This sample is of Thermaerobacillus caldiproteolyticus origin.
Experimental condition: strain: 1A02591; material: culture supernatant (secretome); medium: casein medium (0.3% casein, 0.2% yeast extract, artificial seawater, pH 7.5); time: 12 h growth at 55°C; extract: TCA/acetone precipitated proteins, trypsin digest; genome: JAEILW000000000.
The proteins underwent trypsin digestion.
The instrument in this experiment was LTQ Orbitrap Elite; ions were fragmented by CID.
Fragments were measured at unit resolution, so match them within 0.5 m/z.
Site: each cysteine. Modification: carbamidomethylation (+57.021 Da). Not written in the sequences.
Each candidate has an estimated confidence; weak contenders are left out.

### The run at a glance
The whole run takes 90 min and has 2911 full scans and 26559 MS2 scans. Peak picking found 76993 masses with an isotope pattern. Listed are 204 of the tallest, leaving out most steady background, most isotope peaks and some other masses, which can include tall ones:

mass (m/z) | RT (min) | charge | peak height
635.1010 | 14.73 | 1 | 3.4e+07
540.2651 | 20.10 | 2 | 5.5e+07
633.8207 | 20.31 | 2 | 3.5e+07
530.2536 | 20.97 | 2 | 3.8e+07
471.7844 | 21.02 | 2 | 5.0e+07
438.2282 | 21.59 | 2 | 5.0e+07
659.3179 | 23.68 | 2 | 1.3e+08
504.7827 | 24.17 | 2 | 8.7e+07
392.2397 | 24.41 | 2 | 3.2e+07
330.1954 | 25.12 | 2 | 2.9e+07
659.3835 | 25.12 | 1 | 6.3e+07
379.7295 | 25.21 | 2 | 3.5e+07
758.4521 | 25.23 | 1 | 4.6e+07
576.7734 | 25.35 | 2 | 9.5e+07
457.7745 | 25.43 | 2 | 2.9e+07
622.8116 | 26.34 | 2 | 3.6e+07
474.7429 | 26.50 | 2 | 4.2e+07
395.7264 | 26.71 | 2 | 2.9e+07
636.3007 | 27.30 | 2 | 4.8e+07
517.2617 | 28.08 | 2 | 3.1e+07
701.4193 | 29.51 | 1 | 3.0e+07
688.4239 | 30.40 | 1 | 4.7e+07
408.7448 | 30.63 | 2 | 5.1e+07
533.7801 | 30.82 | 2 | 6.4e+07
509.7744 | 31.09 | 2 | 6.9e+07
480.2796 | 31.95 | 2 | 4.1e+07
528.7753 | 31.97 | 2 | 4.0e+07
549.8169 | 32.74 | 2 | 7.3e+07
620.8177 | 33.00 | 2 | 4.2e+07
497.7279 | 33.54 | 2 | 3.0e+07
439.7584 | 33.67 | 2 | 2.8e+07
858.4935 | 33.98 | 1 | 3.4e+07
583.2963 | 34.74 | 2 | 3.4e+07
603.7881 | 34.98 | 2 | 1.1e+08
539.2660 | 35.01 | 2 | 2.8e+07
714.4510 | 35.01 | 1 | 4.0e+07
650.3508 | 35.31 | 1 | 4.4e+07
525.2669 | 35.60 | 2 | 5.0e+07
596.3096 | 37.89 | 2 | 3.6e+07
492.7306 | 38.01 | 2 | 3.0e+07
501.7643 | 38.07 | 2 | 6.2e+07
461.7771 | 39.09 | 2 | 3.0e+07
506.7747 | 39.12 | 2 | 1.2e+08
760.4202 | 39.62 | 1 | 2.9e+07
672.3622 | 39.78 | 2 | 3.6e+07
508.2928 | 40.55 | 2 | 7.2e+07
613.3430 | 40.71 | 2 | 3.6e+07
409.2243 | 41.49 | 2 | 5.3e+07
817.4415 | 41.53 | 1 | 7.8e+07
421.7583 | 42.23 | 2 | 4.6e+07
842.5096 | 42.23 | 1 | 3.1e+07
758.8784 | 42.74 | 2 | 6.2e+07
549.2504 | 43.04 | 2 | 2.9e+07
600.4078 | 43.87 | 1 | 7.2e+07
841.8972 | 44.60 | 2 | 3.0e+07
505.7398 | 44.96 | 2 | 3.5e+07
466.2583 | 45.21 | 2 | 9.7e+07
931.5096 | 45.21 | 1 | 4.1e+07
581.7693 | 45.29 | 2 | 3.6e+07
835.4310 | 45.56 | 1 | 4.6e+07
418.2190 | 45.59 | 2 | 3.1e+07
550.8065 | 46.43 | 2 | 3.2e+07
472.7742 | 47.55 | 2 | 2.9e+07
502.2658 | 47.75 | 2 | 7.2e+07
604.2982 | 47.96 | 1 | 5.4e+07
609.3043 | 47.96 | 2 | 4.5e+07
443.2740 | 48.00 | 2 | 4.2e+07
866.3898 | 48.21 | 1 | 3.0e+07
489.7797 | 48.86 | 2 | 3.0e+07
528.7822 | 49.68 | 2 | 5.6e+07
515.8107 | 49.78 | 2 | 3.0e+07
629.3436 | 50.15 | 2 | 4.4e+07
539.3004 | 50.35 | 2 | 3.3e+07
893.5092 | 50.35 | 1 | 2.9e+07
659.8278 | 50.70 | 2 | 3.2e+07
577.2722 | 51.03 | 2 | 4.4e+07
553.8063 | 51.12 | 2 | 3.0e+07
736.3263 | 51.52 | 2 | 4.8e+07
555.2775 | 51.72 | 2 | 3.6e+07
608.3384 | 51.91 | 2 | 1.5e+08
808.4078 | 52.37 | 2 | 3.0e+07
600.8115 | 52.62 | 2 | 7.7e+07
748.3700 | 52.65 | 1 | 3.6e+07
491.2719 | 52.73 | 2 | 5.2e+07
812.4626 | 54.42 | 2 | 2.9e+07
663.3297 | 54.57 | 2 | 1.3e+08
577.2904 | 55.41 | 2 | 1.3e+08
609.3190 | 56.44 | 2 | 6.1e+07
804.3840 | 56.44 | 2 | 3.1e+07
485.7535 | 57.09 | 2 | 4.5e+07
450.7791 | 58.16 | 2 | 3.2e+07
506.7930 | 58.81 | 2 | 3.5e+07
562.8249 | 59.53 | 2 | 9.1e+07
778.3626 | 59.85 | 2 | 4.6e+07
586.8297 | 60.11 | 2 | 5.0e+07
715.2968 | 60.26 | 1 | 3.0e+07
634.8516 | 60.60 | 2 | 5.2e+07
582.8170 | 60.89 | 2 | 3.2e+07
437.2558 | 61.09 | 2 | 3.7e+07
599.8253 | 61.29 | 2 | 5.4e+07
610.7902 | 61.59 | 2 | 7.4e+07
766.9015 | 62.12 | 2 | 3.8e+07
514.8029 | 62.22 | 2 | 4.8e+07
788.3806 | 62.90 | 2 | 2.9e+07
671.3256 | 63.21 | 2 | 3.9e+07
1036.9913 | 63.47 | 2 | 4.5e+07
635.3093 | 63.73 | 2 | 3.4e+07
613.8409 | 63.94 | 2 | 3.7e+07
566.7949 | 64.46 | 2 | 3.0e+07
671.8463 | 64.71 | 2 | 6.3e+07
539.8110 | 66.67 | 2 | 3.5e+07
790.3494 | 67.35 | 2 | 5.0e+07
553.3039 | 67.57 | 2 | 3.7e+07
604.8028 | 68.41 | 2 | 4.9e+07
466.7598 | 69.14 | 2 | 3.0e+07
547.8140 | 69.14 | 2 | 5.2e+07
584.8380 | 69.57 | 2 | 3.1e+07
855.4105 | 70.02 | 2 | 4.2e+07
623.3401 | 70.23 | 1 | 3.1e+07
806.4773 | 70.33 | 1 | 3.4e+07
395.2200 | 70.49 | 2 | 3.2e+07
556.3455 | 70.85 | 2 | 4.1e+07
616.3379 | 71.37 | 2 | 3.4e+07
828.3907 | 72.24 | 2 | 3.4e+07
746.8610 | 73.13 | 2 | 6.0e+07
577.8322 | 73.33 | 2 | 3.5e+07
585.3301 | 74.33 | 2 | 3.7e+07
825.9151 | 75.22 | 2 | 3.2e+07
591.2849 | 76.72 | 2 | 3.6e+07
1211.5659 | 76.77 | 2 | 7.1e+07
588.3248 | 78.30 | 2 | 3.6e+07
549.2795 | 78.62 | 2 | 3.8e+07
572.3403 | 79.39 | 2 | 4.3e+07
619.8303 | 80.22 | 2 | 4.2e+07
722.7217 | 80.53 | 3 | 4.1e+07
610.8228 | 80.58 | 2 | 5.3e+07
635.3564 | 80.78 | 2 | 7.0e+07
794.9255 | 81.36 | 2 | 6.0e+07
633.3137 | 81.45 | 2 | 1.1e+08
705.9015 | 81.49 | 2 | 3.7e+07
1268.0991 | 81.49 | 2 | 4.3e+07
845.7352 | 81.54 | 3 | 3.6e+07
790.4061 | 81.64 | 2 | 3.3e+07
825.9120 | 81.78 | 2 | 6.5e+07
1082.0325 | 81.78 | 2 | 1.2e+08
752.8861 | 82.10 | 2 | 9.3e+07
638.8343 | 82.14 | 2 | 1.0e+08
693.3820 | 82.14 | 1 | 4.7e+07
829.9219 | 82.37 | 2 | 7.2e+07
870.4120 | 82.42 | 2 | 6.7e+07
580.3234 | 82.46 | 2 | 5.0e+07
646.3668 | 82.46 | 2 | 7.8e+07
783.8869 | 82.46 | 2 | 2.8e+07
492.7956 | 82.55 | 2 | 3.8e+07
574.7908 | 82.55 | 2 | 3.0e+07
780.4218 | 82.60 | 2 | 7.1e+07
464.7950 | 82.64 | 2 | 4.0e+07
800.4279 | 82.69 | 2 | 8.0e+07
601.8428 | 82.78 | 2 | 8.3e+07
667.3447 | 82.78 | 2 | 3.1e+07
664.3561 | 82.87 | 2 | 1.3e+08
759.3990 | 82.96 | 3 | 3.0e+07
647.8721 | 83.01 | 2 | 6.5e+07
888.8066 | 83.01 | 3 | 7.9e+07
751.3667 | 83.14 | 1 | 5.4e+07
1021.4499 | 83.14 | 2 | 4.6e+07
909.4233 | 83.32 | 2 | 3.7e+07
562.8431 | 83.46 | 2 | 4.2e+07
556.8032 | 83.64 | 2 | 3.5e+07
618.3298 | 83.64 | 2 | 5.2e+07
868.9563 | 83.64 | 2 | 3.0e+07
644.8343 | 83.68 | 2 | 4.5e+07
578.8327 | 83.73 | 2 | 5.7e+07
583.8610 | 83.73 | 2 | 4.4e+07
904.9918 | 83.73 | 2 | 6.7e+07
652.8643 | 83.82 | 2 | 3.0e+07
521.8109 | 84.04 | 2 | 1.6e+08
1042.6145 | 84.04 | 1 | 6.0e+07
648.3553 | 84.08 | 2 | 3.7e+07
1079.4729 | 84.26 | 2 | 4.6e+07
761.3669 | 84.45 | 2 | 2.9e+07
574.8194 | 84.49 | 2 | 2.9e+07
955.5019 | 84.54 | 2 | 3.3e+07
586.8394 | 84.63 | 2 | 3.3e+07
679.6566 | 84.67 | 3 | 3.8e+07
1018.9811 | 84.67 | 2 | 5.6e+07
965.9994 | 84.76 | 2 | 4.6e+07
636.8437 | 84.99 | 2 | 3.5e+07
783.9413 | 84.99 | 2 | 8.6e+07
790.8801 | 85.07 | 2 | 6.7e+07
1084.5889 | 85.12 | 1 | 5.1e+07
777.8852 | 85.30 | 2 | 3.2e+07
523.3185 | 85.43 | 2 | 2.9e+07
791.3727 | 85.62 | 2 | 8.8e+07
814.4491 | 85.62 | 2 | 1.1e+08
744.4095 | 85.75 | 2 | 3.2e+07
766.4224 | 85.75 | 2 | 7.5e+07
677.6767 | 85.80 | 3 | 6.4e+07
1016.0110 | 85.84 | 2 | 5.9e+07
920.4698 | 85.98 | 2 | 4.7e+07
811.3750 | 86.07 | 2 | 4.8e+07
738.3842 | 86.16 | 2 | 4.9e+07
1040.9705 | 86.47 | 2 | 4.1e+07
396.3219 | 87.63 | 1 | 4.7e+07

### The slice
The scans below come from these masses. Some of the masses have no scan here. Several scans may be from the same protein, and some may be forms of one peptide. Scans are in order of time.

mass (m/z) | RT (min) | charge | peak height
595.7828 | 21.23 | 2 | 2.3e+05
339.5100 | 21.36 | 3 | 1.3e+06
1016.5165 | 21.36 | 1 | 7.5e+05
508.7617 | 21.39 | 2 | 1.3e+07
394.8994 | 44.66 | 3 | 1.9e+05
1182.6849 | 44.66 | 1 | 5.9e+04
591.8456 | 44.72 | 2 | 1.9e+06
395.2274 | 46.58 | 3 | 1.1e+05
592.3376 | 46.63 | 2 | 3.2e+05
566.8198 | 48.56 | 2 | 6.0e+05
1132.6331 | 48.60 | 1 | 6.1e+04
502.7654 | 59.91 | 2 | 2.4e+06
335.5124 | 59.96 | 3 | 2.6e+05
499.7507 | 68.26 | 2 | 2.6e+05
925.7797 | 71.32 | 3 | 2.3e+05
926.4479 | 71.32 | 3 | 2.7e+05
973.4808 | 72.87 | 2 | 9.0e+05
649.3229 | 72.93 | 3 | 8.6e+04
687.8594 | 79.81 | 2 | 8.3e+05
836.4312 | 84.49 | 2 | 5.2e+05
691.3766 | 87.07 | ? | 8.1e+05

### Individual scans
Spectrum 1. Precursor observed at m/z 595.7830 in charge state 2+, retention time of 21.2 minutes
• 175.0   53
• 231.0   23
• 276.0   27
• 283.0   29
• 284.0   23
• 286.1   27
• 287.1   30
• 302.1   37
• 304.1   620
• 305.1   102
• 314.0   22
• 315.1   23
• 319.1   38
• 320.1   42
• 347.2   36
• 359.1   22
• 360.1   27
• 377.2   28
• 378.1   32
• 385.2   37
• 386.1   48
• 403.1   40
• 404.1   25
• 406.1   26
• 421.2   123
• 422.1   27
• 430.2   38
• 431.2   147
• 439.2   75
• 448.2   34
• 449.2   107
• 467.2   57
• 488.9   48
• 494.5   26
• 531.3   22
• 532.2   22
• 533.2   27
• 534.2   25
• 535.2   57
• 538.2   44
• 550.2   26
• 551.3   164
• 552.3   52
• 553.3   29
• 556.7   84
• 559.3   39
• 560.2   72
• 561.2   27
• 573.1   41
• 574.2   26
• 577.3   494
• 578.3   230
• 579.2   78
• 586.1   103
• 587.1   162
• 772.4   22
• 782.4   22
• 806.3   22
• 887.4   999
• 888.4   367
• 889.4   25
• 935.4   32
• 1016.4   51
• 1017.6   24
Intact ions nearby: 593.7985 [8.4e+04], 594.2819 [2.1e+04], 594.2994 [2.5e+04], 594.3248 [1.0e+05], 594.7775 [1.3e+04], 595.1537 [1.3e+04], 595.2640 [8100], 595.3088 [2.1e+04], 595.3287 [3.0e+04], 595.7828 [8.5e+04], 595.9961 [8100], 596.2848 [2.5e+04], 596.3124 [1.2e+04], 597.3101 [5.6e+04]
Annotated peaks: y1 +R (175.0); y2 +E (304.1); y6 (806.3); y7 +E (935.4); b3 +VRE (385.2); b6 +NCL (772.4); b7 +D (887.4); b8 +E (1016.4); y2-H2O (286.1); y2-NH3 (287.1); b7 13C (888.4); b8 13C (1017.6)
Suggested sequence: VRENCLDER - secure

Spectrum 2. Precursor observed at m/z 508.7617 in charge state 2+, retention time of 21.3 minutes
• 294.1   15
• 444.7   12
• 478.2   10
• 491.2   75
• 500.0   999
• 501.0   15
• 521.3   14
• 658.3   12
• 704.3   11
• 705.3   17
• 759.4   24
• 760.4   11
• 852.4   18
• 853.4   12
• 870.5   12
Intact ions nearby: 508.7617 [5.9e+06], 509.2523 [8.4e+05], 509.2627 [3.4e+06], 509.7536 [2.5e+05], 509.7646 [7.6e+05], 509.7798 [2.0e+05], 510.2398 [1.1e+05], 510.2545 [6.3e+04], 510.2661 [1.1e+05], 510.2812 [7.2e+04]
Annotated peaks: y6 (759.4); b4-H2O (478.2); b6-H2O (705.3); b7-H2O (852.4); prec-H2O(2+) (500.0); y6 13C (760.4)
Suggested sequence: EQTHQVFK - secure

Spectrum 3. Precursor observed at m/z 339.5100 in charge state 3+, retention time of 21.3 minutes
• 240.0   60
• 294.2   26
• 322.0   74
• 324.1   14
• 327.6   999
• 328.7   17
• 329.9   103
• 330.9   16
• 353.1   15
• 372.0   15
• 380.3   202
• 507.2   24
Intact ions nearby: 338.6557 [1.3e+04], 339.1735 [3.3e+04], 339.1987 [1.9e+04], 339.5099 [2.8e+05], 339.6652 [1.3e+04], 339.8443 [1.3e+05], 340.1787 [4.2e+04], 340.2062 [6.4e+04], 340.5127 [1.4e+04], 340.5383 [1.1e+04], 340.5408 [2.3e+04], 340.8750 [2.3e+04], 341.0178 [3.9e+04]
Annotated peaks: y2 +FK (294.2); y5(2+) +HQV (329.9); y6(2+) +T (380.3)
Suggested sequence: EQTHQVFK - probable

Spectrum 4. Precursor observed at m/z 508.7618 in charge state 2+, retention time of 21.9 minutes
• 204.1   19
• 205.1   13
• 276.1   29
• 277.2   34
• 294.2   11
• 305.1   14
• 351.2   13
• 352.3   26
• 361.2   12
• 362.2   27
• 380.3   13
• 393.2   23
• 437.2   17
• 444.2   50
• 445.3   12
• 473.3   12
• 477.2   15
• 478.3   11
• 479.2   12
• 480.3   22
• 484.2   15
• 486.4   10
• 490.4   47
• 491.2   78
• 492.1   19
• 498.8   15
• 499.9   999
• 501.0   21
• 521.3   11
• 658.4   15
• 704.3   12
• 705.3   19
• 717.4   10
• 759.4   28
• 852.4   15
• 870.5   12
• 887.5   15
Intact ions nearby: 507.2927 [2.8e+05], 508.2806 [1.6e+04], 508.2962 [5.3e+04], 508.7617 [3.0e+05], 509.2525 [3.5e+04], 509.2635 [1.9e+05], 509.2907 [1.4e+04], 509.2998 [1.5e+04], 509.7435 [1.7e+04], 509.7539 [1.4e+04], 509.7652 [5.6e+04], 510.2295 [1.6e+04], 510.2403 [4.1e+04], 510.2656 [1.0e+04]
Annotated peaks: y3 +VFK (393.2); y6 +THQ (759.4); y7(2+) +Q (444.2); b6(2+) (362.2); y2-H2O (276.1); y2-NH3 (277.2); prec-H2O(2+) (499.9)
Suggested sequence: EQTHQVFK - secure

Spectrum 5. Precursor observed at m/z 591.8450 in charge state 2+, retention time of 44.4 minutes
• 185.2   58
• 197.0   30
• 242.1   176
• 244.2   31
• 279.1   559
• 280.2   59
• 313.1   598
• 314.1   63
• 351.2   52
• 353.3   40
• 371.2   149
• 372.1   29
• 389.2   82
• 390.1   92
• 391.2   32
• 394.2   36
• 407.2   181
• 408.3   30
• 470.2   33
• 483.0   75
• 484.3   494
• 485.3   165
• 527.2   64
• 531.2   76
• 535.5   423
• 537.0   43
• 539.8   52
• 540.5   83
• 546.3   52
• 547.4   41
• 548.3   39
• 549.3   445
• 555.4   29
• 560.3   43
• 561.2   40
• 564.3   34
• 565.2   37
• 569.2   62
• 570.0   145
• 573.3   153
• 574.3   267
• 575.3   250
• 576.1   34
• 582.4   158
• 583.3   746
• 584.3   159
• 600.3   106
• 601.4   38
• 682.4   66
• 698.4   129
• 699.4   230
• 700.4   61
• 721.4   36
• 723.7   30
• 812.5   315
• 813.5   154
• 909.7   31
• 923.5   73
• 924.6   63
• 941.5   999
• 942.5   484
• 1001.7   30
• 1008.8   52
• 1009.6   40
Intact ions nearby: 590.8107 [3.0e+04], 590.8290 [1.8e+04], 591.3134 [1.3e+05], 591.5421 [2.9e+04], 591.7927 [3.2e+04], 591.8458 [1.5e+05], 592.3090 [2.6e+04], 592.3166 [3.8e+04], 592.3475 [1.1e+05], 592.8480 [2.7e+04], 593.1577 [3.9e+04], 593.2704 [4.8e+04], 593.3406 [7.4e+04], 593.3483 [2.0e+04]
Annotated peaks: y4 (484.3); y5 +V (583.3); y6 +D (698.4); y7 +N (812.5); y8 +E (941.5); y9(2+) +K (535.5); b2 +LK (242.1); b3 +E (371.2); b4 +N (485.3); b5 +D (600.3); b6 +V (699.4); y8-H2O (923.5); b3-H2O (353.3); b3 13C (372.1); y5 13C (584.3); b5 13C (601.4); b6 13C (700.4); y7 13C (813.5); y8 13C (942.5)
Suggested sequence: LKENDVPIVR - secure

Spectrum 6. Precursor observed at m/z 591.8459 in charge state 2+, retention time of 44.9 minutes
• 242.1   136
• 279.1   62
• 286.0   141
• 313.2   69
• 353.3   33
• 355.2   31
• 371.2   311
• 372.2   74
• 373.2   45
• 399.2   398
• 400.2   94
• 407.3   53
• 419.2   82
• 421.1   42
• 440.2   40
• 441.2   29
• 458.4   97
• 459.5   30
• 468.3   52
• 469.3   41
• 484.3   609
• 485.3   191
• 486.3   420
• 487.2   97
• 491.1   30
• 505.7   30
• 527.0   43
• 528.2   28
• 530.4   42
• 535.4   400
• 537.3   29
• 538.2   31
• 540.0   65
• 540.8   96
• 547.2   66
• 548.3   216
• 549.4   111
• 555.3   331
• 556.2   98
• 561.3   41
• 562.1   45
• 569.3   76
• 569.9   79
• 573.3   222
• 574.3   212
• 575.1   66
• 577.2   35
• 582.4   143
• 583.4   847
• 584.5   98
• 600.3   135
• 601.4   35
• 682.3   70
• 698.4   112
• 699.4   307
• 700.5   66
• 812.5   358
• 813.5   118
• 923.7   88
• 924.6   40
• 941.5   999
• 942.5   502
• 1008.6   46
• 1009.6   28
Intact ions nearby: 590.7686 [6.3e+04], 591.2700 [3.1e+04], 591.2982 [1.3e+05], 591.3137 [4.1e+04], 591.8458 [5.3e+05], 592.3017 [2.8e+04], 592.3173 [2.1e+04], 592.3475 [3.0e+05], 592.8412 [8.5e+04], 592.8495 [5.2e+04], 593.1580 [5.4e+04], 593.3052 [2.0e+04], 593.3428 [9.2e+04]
Same precursor as scan 5. Shared peaks include that scan's b5, b6, y4, y5, y6, y7, y8 and y9(2+).
Annotated peaks: y4 (484.3); y5 +V (583.4); y6 +D (698.4); y7 +N (812.5); y8 +E (941.5); y9(2+) +K (535.4); b2 +LK (242.1); b3 +E (371.2); b5 +ND (600.3); b6 +V (699.4); b7(2+) +P (399.2); b9 +IV (1008.6); b3-H2O (353.3); b4-NH3 (468.3); b5-H2O (582.4); b6-NH3 (682.3); b3 13C (372.2); y5 13C (584.5); b5 13C (601.4); b6 13C (700.5); y7 13C (813.5); y8 13C (942.5); b9 13C (1009.6)
Suggested sequence: LKENDVPIVR - secure

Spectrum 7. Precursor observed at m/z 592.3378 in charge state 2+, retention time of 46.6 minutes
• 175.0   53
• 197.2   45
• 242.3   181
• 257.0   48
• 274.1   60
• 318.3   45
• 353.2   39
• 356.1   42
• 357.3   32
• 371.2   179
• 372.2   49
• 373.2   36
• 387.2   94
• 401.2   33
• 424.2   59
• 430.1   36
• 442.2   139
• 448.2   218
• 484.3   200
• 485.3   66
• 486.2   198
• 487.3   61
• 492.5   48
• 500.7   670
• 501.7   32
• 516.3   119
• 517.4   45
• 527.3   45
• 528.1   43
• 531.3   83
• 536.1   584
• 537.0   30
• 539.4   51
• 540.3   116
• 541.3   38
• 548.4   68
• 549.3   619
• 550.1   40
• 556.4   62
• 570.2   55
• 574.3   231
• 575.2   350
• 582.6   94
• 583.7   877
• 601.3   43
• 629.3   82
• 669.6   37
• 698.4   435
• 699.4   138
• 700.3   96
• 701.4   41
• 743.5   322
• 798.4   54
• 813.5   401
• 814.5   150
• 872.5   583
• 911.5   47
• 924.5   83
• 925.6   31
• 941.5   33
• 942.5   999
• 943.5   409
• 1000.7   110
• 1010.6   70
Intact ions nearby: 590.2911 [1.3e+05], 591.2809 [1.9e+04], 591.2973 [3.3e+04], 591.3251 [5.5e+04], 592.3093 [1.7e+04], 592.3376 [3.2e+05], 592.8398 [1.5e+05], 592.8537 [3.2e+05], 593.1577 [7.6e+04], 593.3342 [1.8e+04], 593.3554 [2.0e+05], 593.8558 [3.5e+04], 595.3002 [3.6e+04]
Compared with scan 6, the neutral mass is about 0.98 Da heavier. The peaks in common include that scan's b2, b3, y4 and y6.
Annotated peaks: y1 +R (175.0); y2 +V (274.1); y3 +I (387.2); y4 +P (484.3); y6 +DV (698.4); y7 +N(deam) (813.5); y8 +E (942.5); y9(2+) +K (536.1); b2 +LK (242.3); b3 +E (371.2); b4 +N(deam) (486.2); b5 +D (601.3); y8-H2O (924.5); b3-H2O (353.2); prec-H2O(2+) (583.7); b3 13C (372.2); y4 13C (485.3); b4 13C (487.3); y6 13C (699.4); y7 13C (814.5); y8-H2O 13C (925.6); y8 13C (943.5)
Suggested sequence: LKEN(deam)DVPIVR - secure

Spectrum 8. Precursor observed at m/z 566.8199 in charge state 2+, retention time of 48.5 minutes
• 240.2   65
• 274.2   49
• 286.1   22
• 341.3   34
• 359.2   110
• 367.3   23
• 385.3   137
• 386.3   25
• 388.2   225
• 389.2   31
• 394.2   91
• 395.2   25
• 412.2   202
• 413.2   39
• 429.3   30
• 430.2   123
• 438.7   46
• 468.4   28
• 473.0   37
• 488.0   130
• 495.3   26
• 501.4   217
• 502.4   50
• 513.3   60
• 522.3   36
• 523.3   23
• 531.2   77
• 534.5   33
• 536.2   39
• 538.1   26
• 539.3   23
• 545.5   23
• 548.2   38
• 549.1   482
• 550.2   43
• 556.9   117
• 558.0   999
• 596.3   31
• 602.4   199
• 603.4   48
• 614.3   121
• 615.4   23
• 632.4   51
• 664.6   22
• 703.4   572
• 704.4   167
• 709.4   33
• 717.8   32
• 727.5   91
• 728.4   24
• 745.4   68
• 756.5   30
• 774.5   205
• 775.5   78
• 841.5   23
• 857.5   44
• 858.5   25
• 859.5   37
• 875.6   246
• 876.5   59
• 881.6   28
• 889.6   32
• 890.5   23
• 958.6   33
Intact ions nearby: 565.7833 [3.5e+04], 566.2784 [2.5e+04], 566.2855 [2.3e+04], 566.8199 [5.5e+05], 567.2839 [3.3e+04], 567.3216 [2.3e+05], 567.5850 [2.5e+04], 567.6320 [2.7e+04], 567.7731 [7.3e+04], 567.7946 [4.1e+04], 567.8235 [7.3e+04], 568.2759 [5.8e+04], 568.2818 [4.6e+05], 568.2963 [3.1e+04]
Annotated peaks: y2 +VR (274.2); y3 +N (388.2); y4 +L (501.4); y5 +T (602.4); y6 +T (703.4); y7 +A (774.5); y8 +T (875.6); y9(2+) +V (488.0); b4 (359.2); b5 +A (430.2); b6 +T (531.2); b7 +T (632.4); b8 +L (745.4); b9 +N (859.5); b10 +V (958.6); y7-H2O (756.5); y8-H2O (857.5); b3-H2O (240.2); b5-H2O (412.2); b6-H2O (513.3); b7-H2O (614.3); b8-H2O (727.5); b9-H2O (841.5); prec-H2O(2+) (558.0); y3 13C (389.2); b5-H2O 13C (413.2); y4 13C (502.4); y5 13C (603.4); b7-H2O 13C (615.4); y6 13C (704.4); b8-H2O 13C (728.4); y7 13C (775.5); y8 13C (876.5)
Suggested sequence: GTVTATTLNVR - secure

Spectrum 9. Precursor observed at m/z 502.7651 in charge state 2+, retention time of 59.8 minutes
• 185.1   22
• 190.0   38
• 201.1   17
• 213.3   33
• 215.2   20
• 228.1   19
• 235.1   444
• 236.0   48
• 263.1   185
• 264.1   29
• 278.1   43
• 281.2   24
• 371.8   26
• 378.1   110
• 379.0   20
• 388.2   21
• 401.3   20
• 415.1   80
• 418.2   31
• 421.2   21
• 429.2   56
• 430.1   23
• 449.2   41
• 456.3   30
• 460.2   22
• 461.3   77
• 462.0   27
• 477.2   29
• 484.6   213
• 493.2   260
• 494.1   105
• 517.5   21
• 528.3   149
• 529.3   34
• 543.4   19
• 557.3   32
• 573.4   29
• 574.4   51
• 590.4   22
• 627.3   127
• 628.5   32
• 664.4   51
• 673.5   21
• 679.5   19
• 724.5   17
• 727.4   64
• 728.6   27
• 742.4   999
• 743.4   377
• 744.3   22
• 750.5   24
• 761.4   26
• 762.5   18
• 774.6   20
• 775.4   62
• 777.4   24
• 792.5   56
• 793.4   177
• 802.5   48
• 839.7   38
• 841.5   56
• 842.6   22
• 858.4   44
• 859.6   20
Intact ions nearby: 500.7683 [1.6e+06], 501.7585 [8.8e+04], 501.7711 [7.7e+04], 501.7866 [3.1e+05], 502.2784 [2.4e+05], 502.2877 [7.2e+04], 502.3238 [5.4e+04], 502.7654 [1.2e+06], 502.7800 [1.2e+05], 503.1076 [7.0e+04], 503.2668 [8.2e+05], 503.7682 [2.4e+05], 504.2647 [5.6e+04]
Annotated peaks: y2 +MK (278.1); y3 +H (415.1); y4 +L (528.3); y5 +V (627.3); y6 +D (742.4); y7 +V (841.5); b2 +YV (263.1); b3 +D (378.1); b4 +V (477.2); b5 +L (590.4); b6 +H (727.4); b7 +M (858.4); a2 (235.1); a4 (449.2); b3 13C (379.0); y4 13C (529.3); y5 13C (628.5); b6 13C (728.6); y6 13C (743.4); y7 13C (842.6); b7 13C (859.6)
Suggested sequence: YVDVLHMK - secure

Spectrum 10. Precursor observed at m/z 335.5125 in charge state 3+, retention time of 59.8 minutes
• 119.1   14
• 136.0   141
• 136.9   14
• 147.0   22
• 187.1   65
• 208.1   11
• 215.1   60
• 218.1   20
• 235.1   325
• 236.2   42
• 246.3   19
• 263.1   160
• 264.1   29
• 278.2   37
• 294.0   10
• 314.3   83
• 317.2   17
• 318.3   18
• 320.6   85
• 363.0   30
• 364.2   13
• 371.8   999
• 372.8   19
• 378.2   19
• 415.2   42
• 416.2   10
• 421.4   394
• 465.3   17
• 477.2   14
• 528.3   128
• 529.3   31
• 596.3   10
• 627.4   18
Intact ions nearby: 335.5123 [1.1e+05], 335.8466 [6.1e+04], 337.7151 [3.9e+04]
Same neutral mass as scan 9, at another charge and at about the same time. Recurring here: that scan's b2, b4, y2, y3 and y4.
Annotated peaks: y1 +K (147.0); y2 +M (278.2); y3 +H (415.2); y4 +L (528.3); y5(2+) +V (314.3); y6(2+) +D (371.8); y7(2+) +V (421.4); b2 +YV (263.1); b4 +DV (477.2); a2 (235.1); immonium Y (136.0); y3 13C (416.2); y4 13C (529.3)
Suggested sequence: YVDVLHMK - secure

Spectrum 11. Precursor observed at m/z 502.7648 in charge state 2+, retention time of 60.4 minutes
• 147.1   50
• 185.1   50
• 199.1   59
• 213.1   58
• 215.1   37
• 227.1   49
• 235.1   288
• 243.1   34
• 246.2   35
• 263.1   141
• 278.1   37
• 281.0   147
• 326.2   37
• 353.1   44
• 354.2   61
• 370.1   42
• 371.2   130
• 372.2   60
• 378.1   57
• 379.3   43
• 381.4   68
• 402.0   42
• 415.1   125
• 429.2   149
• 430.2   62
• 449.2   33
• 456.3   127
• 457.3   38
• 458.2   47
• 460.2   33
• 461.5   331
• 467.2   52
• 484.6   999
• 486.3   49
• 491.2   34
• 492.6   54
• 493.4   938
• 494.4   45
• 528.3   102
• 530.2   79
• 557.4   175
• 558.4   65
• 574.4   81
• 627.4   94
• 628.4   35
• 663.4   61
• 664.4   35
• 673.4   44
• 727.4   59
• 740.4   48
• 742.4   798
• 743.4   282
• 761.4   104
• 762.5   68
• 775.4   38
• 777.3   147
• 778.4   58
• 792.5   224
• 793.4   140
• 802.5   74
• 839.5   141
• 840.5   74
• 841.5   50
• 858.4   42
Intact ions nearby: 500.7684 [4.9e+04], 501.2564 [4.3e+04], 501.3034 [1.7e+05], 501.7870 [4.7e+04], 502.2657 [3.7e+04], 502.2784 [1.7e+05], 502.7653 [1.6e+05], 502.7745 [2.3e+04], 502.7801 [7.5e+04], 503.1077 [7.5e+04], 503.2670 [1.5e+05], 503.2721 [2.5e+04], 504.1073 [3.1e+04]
The same precursor as scan 9. Shared peaks include scan 9's b3, b6, b7, y2, y3, y4, y5 and y6.
Annotated peaks: y1 +K (147.1); y2 +M (278.1); y3 +H (415.1); y4 +L (528.3); y5 +V (627.4); y6 +D (742.4); b2 +YV (263.1); b3 +D (378.1); b6 +VLH (727.4); b7 +M (858.4); a2 (235.1); a4 (449.2); prec-H2O(2+) (493.4); y5 13C (628.4); y6 13C (743.4)
Suggested sequence: YVDVLHMK - secure

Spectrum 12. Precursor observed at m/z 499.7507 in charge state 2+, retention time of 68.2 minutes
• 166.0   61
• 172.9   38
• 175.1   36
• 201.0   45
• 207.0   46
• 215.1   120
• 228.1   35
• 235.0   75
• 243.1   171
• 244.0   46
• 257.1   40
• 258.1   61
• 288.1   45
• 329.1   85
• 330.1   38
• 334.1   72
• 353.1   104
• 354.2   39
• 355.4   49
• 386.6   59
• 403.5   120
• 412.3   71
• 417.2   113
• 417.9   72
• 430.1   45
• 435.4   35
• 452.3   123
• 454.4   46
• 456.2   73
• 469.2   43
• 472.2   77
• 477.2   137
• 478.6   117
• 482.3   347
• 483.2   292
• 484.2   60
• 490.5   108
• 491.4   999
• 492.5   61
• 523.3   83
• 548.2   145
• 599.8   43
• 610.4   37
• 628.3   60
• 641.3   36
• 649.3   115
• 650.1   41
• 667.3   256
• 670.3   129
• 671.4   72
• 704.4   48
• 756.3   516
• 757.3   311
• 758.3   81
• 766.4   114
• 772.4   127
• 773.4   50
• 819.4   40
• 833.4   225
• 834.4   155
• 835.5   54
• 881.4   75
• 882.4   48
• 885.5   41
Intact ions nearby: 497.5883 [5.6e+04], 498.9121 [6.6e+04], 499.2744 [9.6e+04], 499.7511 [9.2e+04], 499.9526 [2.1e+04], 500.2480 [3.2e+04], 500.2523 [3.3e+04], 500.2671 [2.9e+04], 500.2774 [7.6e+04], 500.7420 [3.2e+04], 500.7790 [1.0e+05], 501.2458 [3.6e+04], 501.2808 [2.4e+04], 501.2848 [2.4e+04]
Annotated peaks: y1 +F (166.0); y2 +Y (329.1); y6 (756.3); y7 +E (885.5); b2 +LE (243.1); b6 (670.3); b7 +Y (833.4); b7(2+) (417.2); a2 (215.1); prec-H2O(2+) (490.5); b6 13C (671.4); y6 13C (757.3); b7 13C (834.4)
Suggested sequence: LEGDRVYF - probable

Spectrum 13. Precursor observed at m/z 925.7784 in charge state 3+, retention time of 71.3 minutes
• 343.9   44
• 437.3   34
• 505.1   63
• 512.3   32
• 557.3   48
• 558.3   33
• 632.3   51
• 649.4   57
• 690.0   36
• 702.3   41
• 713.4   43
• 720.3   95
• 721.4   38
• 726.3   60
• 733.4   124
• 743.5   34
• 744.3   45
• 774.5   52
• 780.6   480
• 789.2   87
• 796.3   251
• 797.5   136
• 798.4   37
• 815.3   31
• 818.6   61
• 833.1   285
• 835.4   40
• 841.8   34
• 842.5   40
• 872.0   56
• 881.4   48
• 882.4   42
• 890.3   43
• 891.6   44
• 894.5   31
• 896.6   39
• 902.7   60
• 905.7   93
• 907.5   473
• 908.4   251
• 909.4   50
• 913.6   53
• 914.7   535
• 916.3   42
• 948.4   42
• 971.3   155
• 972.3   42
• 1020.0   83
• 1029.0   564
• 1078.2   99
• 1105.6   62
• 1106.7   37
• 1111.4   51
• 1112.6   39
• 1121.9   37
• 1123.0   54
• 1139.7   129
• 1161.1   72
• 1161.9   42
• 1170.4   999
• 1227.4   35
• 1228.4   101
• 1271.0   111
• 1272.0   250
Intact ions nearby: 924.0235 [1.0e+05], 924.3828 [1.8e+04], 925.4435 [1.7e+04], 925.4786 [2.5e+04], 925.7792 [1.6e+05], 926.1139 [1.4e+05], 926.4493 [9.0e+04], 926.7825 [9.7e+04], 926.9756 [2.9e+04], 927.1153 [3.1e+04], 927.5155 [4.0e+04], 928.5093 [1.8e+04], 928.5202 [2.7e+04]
Annotated peaks: y5 (557.3); y10 (1105.6); y13(2+) +GDT (690.0); y14(2+) +S (733.4); y16(2+) +AQ (833.1); y17(2+) +Y (914.7); y18(2+) +I (971.3); y19(2+) +D (1029.0); y20(2+) +V (1078.2); y22(2+) +PS (1170.4); y22(3+) (780.6); y24(2+) +SD (1271.0); b4 (437.3); b7 +PSV (720.3); b8 +D (835.4); b9 +I (948.4); b10 +Y (1111.4); y17-H2O(2+) (905.7); b7-H2O (702.3); b7 13C (721.4); y10 13C (1106.7); b10 13C (1112.6)
Suggested sequence: AYSDPSVDIYAQSGDTPHNTVTPIAR - secure

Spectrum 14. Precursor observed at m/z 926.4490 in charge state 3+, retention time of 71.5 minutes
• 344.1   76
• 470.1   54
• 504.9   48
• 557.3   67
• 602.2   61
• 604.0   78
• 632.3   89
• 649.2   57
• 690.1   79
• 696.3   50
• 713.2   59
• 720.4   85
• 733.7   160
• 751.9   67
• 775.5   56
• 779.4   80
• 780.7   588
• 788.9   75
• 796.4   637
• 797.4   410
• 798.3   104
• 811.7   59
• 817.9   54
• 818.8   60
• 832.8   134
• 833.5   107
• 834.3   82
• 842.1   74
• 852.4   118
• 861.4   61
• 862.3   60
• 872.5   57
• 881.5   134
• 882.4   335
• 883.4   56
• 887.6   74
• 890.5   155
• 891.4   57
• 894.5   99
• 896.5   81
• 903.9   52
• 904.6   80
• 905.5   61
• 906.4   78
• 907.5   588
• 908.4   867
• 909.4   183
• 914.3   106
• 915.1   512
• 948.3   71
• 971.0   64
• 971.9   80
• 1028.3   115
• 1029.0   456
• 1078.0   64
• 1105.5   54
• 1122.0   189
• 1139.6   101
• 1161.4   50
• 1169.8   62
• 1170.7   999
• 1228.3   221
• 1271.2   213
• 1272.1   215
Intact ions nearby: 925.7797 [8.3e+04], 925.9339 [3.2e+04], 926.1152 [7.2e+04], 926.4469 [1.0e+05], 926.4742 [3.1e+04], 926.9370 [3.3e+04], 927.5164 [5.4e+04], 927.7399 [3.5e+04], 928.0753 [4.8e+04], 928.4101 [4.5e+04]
Annotated peaks: y5 (557.3); y9(2+) (504.9); y10 +P (1105.5); y13(2+) +GDT (690.1); y14(2+) +S (733.7); y16(2+) +AQ (832.8); y17(2+) +Y (914.3); y18(2+) +I (971.0); y19(2+) +D (1029.0); y20(2+) +V (1078.0); y21(2+) +S (1122.0); y22(3+) +P (780.7); y24(2+) +SD (1271.2); b7 (720.4); b9 +DI (948.3)
Suggested sequence: AYSDPSVDIYAQSGDTPHNTVTPIAR isolated at M+2 - secure

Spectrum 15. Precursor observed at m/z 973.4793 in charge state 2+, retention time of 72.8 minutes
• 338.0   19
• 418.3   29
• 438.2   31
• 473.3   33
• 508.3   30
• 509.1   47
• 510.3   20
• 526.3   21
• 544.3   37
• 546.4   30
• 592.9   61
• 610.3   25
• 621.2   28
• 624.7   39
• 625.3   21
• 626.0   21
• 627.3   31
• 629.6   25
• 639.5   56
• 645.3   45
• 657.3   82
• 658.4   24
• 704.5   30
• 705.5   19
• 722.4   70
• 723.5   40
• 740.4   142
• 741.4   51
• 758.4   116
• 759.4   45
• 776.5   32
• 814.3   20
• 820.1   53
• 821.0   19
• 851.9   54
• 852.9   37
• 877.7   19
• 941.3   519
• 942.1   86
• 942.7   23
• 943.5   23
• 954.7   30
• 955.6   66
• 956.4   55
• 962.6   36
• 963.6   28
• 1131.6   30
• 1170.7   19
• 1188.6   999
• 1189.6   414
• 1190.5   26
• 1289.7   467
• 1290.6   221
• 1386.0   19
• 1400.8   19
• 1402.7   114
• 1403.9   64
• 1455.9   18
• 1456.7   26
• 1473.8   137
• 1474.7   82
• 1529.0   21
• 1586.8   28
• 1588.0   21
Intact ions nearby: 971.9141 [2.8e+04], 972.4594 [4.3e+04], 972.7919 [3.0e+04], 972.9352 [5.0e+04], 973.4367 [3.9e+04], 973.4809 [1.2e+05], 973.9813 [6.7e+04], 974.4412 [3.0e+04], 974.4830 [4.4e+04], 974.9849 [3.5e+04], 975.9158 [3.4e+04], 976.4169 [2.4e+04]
Annotated peaks: y4 (418.3); y7 +MVQ (776.5); y9 +GE (962.6); y11 +PE (1188.6); y12 +T (1289.7); y13 +L (1402.7); y14 +A (1473.8); y15 +I (1586.8); b5 (473.3); b6 +A (544.3); b7 +L (657.3); b8 +T (758.4); b14 (1400.8); y6-H2O (627.3); y14-NH3 (1456.7); b6-H2O (526.3); b7-H2O (639.5); b8-H2O (740.4); b7 13C (658.4); y11 13C (1189.6); y12 13C (1290.6); y13 13C (1403.9); y14 13C (1474.7); y15 13C (1588.0)
Suggested sequence: SSGQIALTPEGEMVQGDVK - secure

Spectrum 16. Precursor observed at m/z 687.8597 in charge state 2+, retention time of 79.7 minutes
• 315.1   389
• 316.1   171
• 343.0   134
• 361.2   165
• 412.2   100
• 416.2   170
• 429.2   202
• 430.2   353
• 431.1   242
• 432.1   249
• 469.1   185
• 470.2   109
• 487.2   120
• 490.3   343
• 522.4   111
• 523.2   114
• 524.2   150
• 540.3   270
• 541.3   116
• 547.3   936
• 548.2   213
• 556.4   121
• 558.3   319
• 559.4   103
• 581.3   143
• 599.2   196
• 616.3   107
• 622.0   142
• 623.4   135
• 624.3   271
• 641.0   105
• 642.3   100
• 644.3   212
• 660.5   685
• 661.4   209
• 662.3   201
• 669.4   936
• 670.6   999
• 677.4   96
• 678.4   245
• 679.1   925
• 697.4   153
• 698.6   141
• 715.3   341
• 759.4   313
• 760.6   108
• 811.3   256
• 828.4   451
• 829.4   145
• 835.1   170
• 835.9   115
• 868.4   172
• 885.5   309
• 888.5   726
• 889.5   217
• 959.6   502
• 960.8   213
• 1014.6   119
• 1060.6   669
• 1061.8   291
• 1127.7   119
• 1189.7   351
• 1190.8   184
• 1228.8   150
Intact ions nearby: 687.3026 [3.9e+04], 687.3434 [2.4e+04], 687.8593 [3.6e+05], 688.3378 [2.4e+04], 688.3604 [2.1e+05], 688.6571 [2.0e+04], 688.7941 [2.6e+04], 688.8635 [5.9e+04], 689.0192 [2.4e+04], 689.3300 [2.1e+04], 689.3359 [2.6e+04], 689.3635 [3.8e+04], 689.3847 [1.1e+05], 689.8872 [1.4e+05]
Annotated peaks: y3 +LTK (361.2); y4 +E (490.3); y5 +G (547.3); y6 +I (660.5); y7 +V (759.4); y8 +E (888.5); y9 +A (959.6); y10 +T (1060.6); y11 +E (1189.7); b3 +NAE (315.1); b4 +T (416.2); b5 +A (487.2); b6 +E (616.3); b7 +V (715.3); b8 +I (828.4); b9 +G (885.5); b10 +E (1014.6); b11 +L (1127.7); b12 +T (1228.8); b5-H2O (469.1); b6-NH3 (599.2); b7-H2O (697.4); b8-NH3 (811.3); b9-NH3 (868.4); prec-H2O(2+) (679.1); y5 13C (548.2); y6 13C (661.4); y7 13C (760.6); b8 13C (829.4); y8 13C (889.5); y9 13C (960.8); y10 13C (1061.8); y11 13C (1190.8)
Suggested sequence: NAETAEVIGELTK - secure

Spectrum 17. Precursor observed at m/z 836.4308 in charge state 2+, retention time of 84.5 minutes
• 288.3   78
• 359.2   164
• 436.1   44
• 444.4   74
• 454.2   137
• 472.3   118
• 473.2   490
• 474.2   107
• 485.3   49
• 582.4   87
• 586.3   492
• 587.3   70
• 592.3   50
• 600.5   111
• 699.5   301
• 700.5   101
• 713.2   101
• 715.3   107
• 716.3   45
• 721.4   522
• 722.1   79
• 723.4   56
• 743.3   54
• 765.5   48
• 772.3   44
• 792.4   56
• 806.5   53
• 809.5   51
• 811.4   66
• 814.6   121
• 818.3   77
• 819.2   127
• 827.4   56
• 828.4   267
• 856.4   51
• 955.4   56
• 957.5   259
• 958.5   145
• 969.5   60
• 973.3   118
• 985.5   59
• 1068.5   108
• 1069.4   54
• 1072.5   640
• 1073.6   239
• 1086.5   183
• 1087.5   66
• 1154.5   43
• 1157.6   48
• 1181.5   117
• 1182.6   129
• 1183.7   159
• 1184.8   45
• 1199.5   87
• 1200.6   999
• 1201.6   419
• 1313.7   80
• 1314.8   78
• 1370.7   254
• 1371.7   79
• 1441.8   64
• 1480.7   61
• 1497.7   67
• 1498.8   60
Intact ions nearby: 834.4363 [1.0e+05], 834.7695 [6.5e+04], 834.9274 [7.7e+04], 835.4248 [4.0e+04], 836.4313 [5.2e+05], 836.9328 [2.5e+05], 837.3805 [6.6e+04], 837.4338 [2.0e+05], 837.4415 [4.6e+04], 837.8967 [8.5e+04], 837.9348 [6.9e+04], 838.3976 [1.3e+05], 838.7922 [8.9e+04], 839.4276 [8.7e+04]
Annotated peaks: y2 +IR (288.3); y4 +NA (473.2); y5 +L (586.3); y6 +I (699.5); y7 +E (828.4); y8 +E (957.5); y9 +D (1072.5); y10 +Q (1200.6); y12 +GI (1370.7); y13 +A (1441.8); y13(2+) (721.4); b5 (472.3); b7 +QD (715.3); b9 +EE (973.3); b10 +I (1086.5); b11 +L (1199.5); b14 +NAI (1497.7); y7-NH3 (811.4); y10-NH3 (1183.7); b5-H2O (454.2); b6-H2O (582.4); b8-NH3 (827.4); b9-H2O (955.4); b10-H2O (1068.5); b11-H2O (1181.5); b14-NH3 (1480.7); a5 (444.4); b4 or y3 (359.2); y10-H2O or b11-NH3 (1182.6); y4 13C (474.2); y5 13C (587.3); y6 13C (700.5); b7 13C (716.3); y8 13C (958.5); y9 13C (1073.6); b10 13C (1087.5); y10-NH3 13C (1184.8); y10 13C (1201.6); y12 13C (1371.7); b14 13C (1498.8)
Suggested sequence: TEAGIQDEEILNAIR - secure

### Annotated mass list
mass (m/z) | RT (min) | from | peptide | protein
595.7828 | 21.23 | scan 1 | VRENCLDER | galT
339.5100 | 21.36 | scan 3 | EQTHQVFK | 2-iminobutanoate/2-iminopropanoate deaminase (A0A7V9Z9V0)
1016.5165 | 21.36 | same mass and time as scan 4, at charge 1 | EQTHQVFK | 2-iminobutanoate/2-iminopropanoate deaminase (A0A7V9Z9V0)
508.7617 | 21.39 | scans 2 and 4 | EQTHQVFK | 2-iminobutanoate/2-iminopropanoate deaminase (A0A7V9Z9V0)
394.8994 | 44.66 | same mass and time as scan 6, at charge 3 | LKENDVPIVR | Metallothiol transferase (A0A7V9Z6W2)
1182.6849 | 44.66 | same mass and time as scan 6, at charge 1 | LKENDVPIVR | Metallothiol transferase (A0A7V9Z6W2)
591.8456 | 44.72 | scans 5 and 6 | LKENDVPIVR | Metallothiol transferase (A0A7V9Z6W2)
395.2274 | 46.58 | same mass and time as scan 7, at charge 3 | LKEN(deam)DVPIVR | Metallothiol transferase (A0A7V9Z6W2)
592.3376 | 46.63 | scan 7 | LKEN(deam)DVPIVR | Metallothiol transferase (A0A7V9Z6W2)
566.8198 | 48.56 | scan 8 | GTVTATTLNVR | Mannosyl-glycoprotein endo-beta-N-acetylglucosaminidase (A0A7V9Z5T0)
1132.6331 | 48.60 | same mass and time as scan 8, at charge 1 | GTVTATTLNVR | Mannosyl-glycoprotein endo-beta-N-acetylglucosaminidase (A0A7V9Z5T0)
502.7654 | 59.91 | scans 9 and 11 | YVDVLHMK | Metallothiol transferase (A0A7V9Z6W2)
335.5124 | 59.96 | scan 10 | YVDVLHMK | Metallothiol transferase (A0A7V9Z6W2)
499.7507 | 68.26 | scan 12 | LEGDRVYF | Mannosyl-glycoprotein endo-beta-N-acetylglucosaminidase (A0A7V9Z5T0)
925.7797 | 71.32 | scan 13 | AYSDPSVDIYAQSGDTPHNTVTPIAR | galT
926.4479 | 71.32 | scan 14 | AYSDPSVDIYAQSGDTPHNTVTPIAR isolated at M+2 | galT
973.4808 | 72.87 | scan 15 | SSGQIALTPEGEMVQGDVK | 2-iminobutanoate/2-iminopropanoate deaminase (A0A7V9Z9V0)
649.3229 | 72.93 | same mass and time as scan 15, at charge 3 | SSGQIALTPEGEMVQGDVK | 2-iminobutanoate/2-iminopropanoate deaminase (A0A7V9Z9V0)
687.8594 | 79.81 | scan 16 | NAETAEVIGELTK | Mannosyl-glycoprotein endo-beta-N-acetylglucosaminidase (A0A7V9Z5T0)
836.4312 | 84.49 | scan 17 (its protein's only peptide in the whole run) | TEAGIQDEEILNAIR | bis(5'-nucleosyl)-tetraphosphatase (symmetrical) (A0A7V9Z3U9) (rests on one peptide)
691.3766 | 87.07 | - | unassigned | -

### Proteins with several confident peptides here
- Scans 1, 13 and 14: 2 peptides of Galactose-1-phosphate uridylyltransferase (galT, A0A7W0BZ01, Thermaerobacillus caldiproteolyticus). These scans cover residues 337-362 and 502-510 of its 512 residues.
- Scans 2, 3, 4 and 15: 2 peptides of 2-iminobutanoate/2-iminopropanoate deaminase (HNR31_003520, A0A7V9Z9V0, Thermaerobacillus caldiproteolyticus). These scans cover residues 28-54 of its 124 residues.
- Scans 5, 6, 7, 9, 10 and 11: 2 peptides of Metallothiol transferase (HNR31_001892, A0A7V9Z6W2, Thermaerobacillus caldiproteolyticus). These scans cover residues 23-30 and 84-93 of its 129 residues.
- Scans 8, 12 and 16: 3 peptides of Mannosyl-glycoprotein endo-beta-N-acetylglucosaminidase (HNR31_001362, A0A7V9Z5T0, Thermaerobacillus caldiproteolyticus). These scans cover residues 53-65, 74-81 and 718-728 of its 975 residues.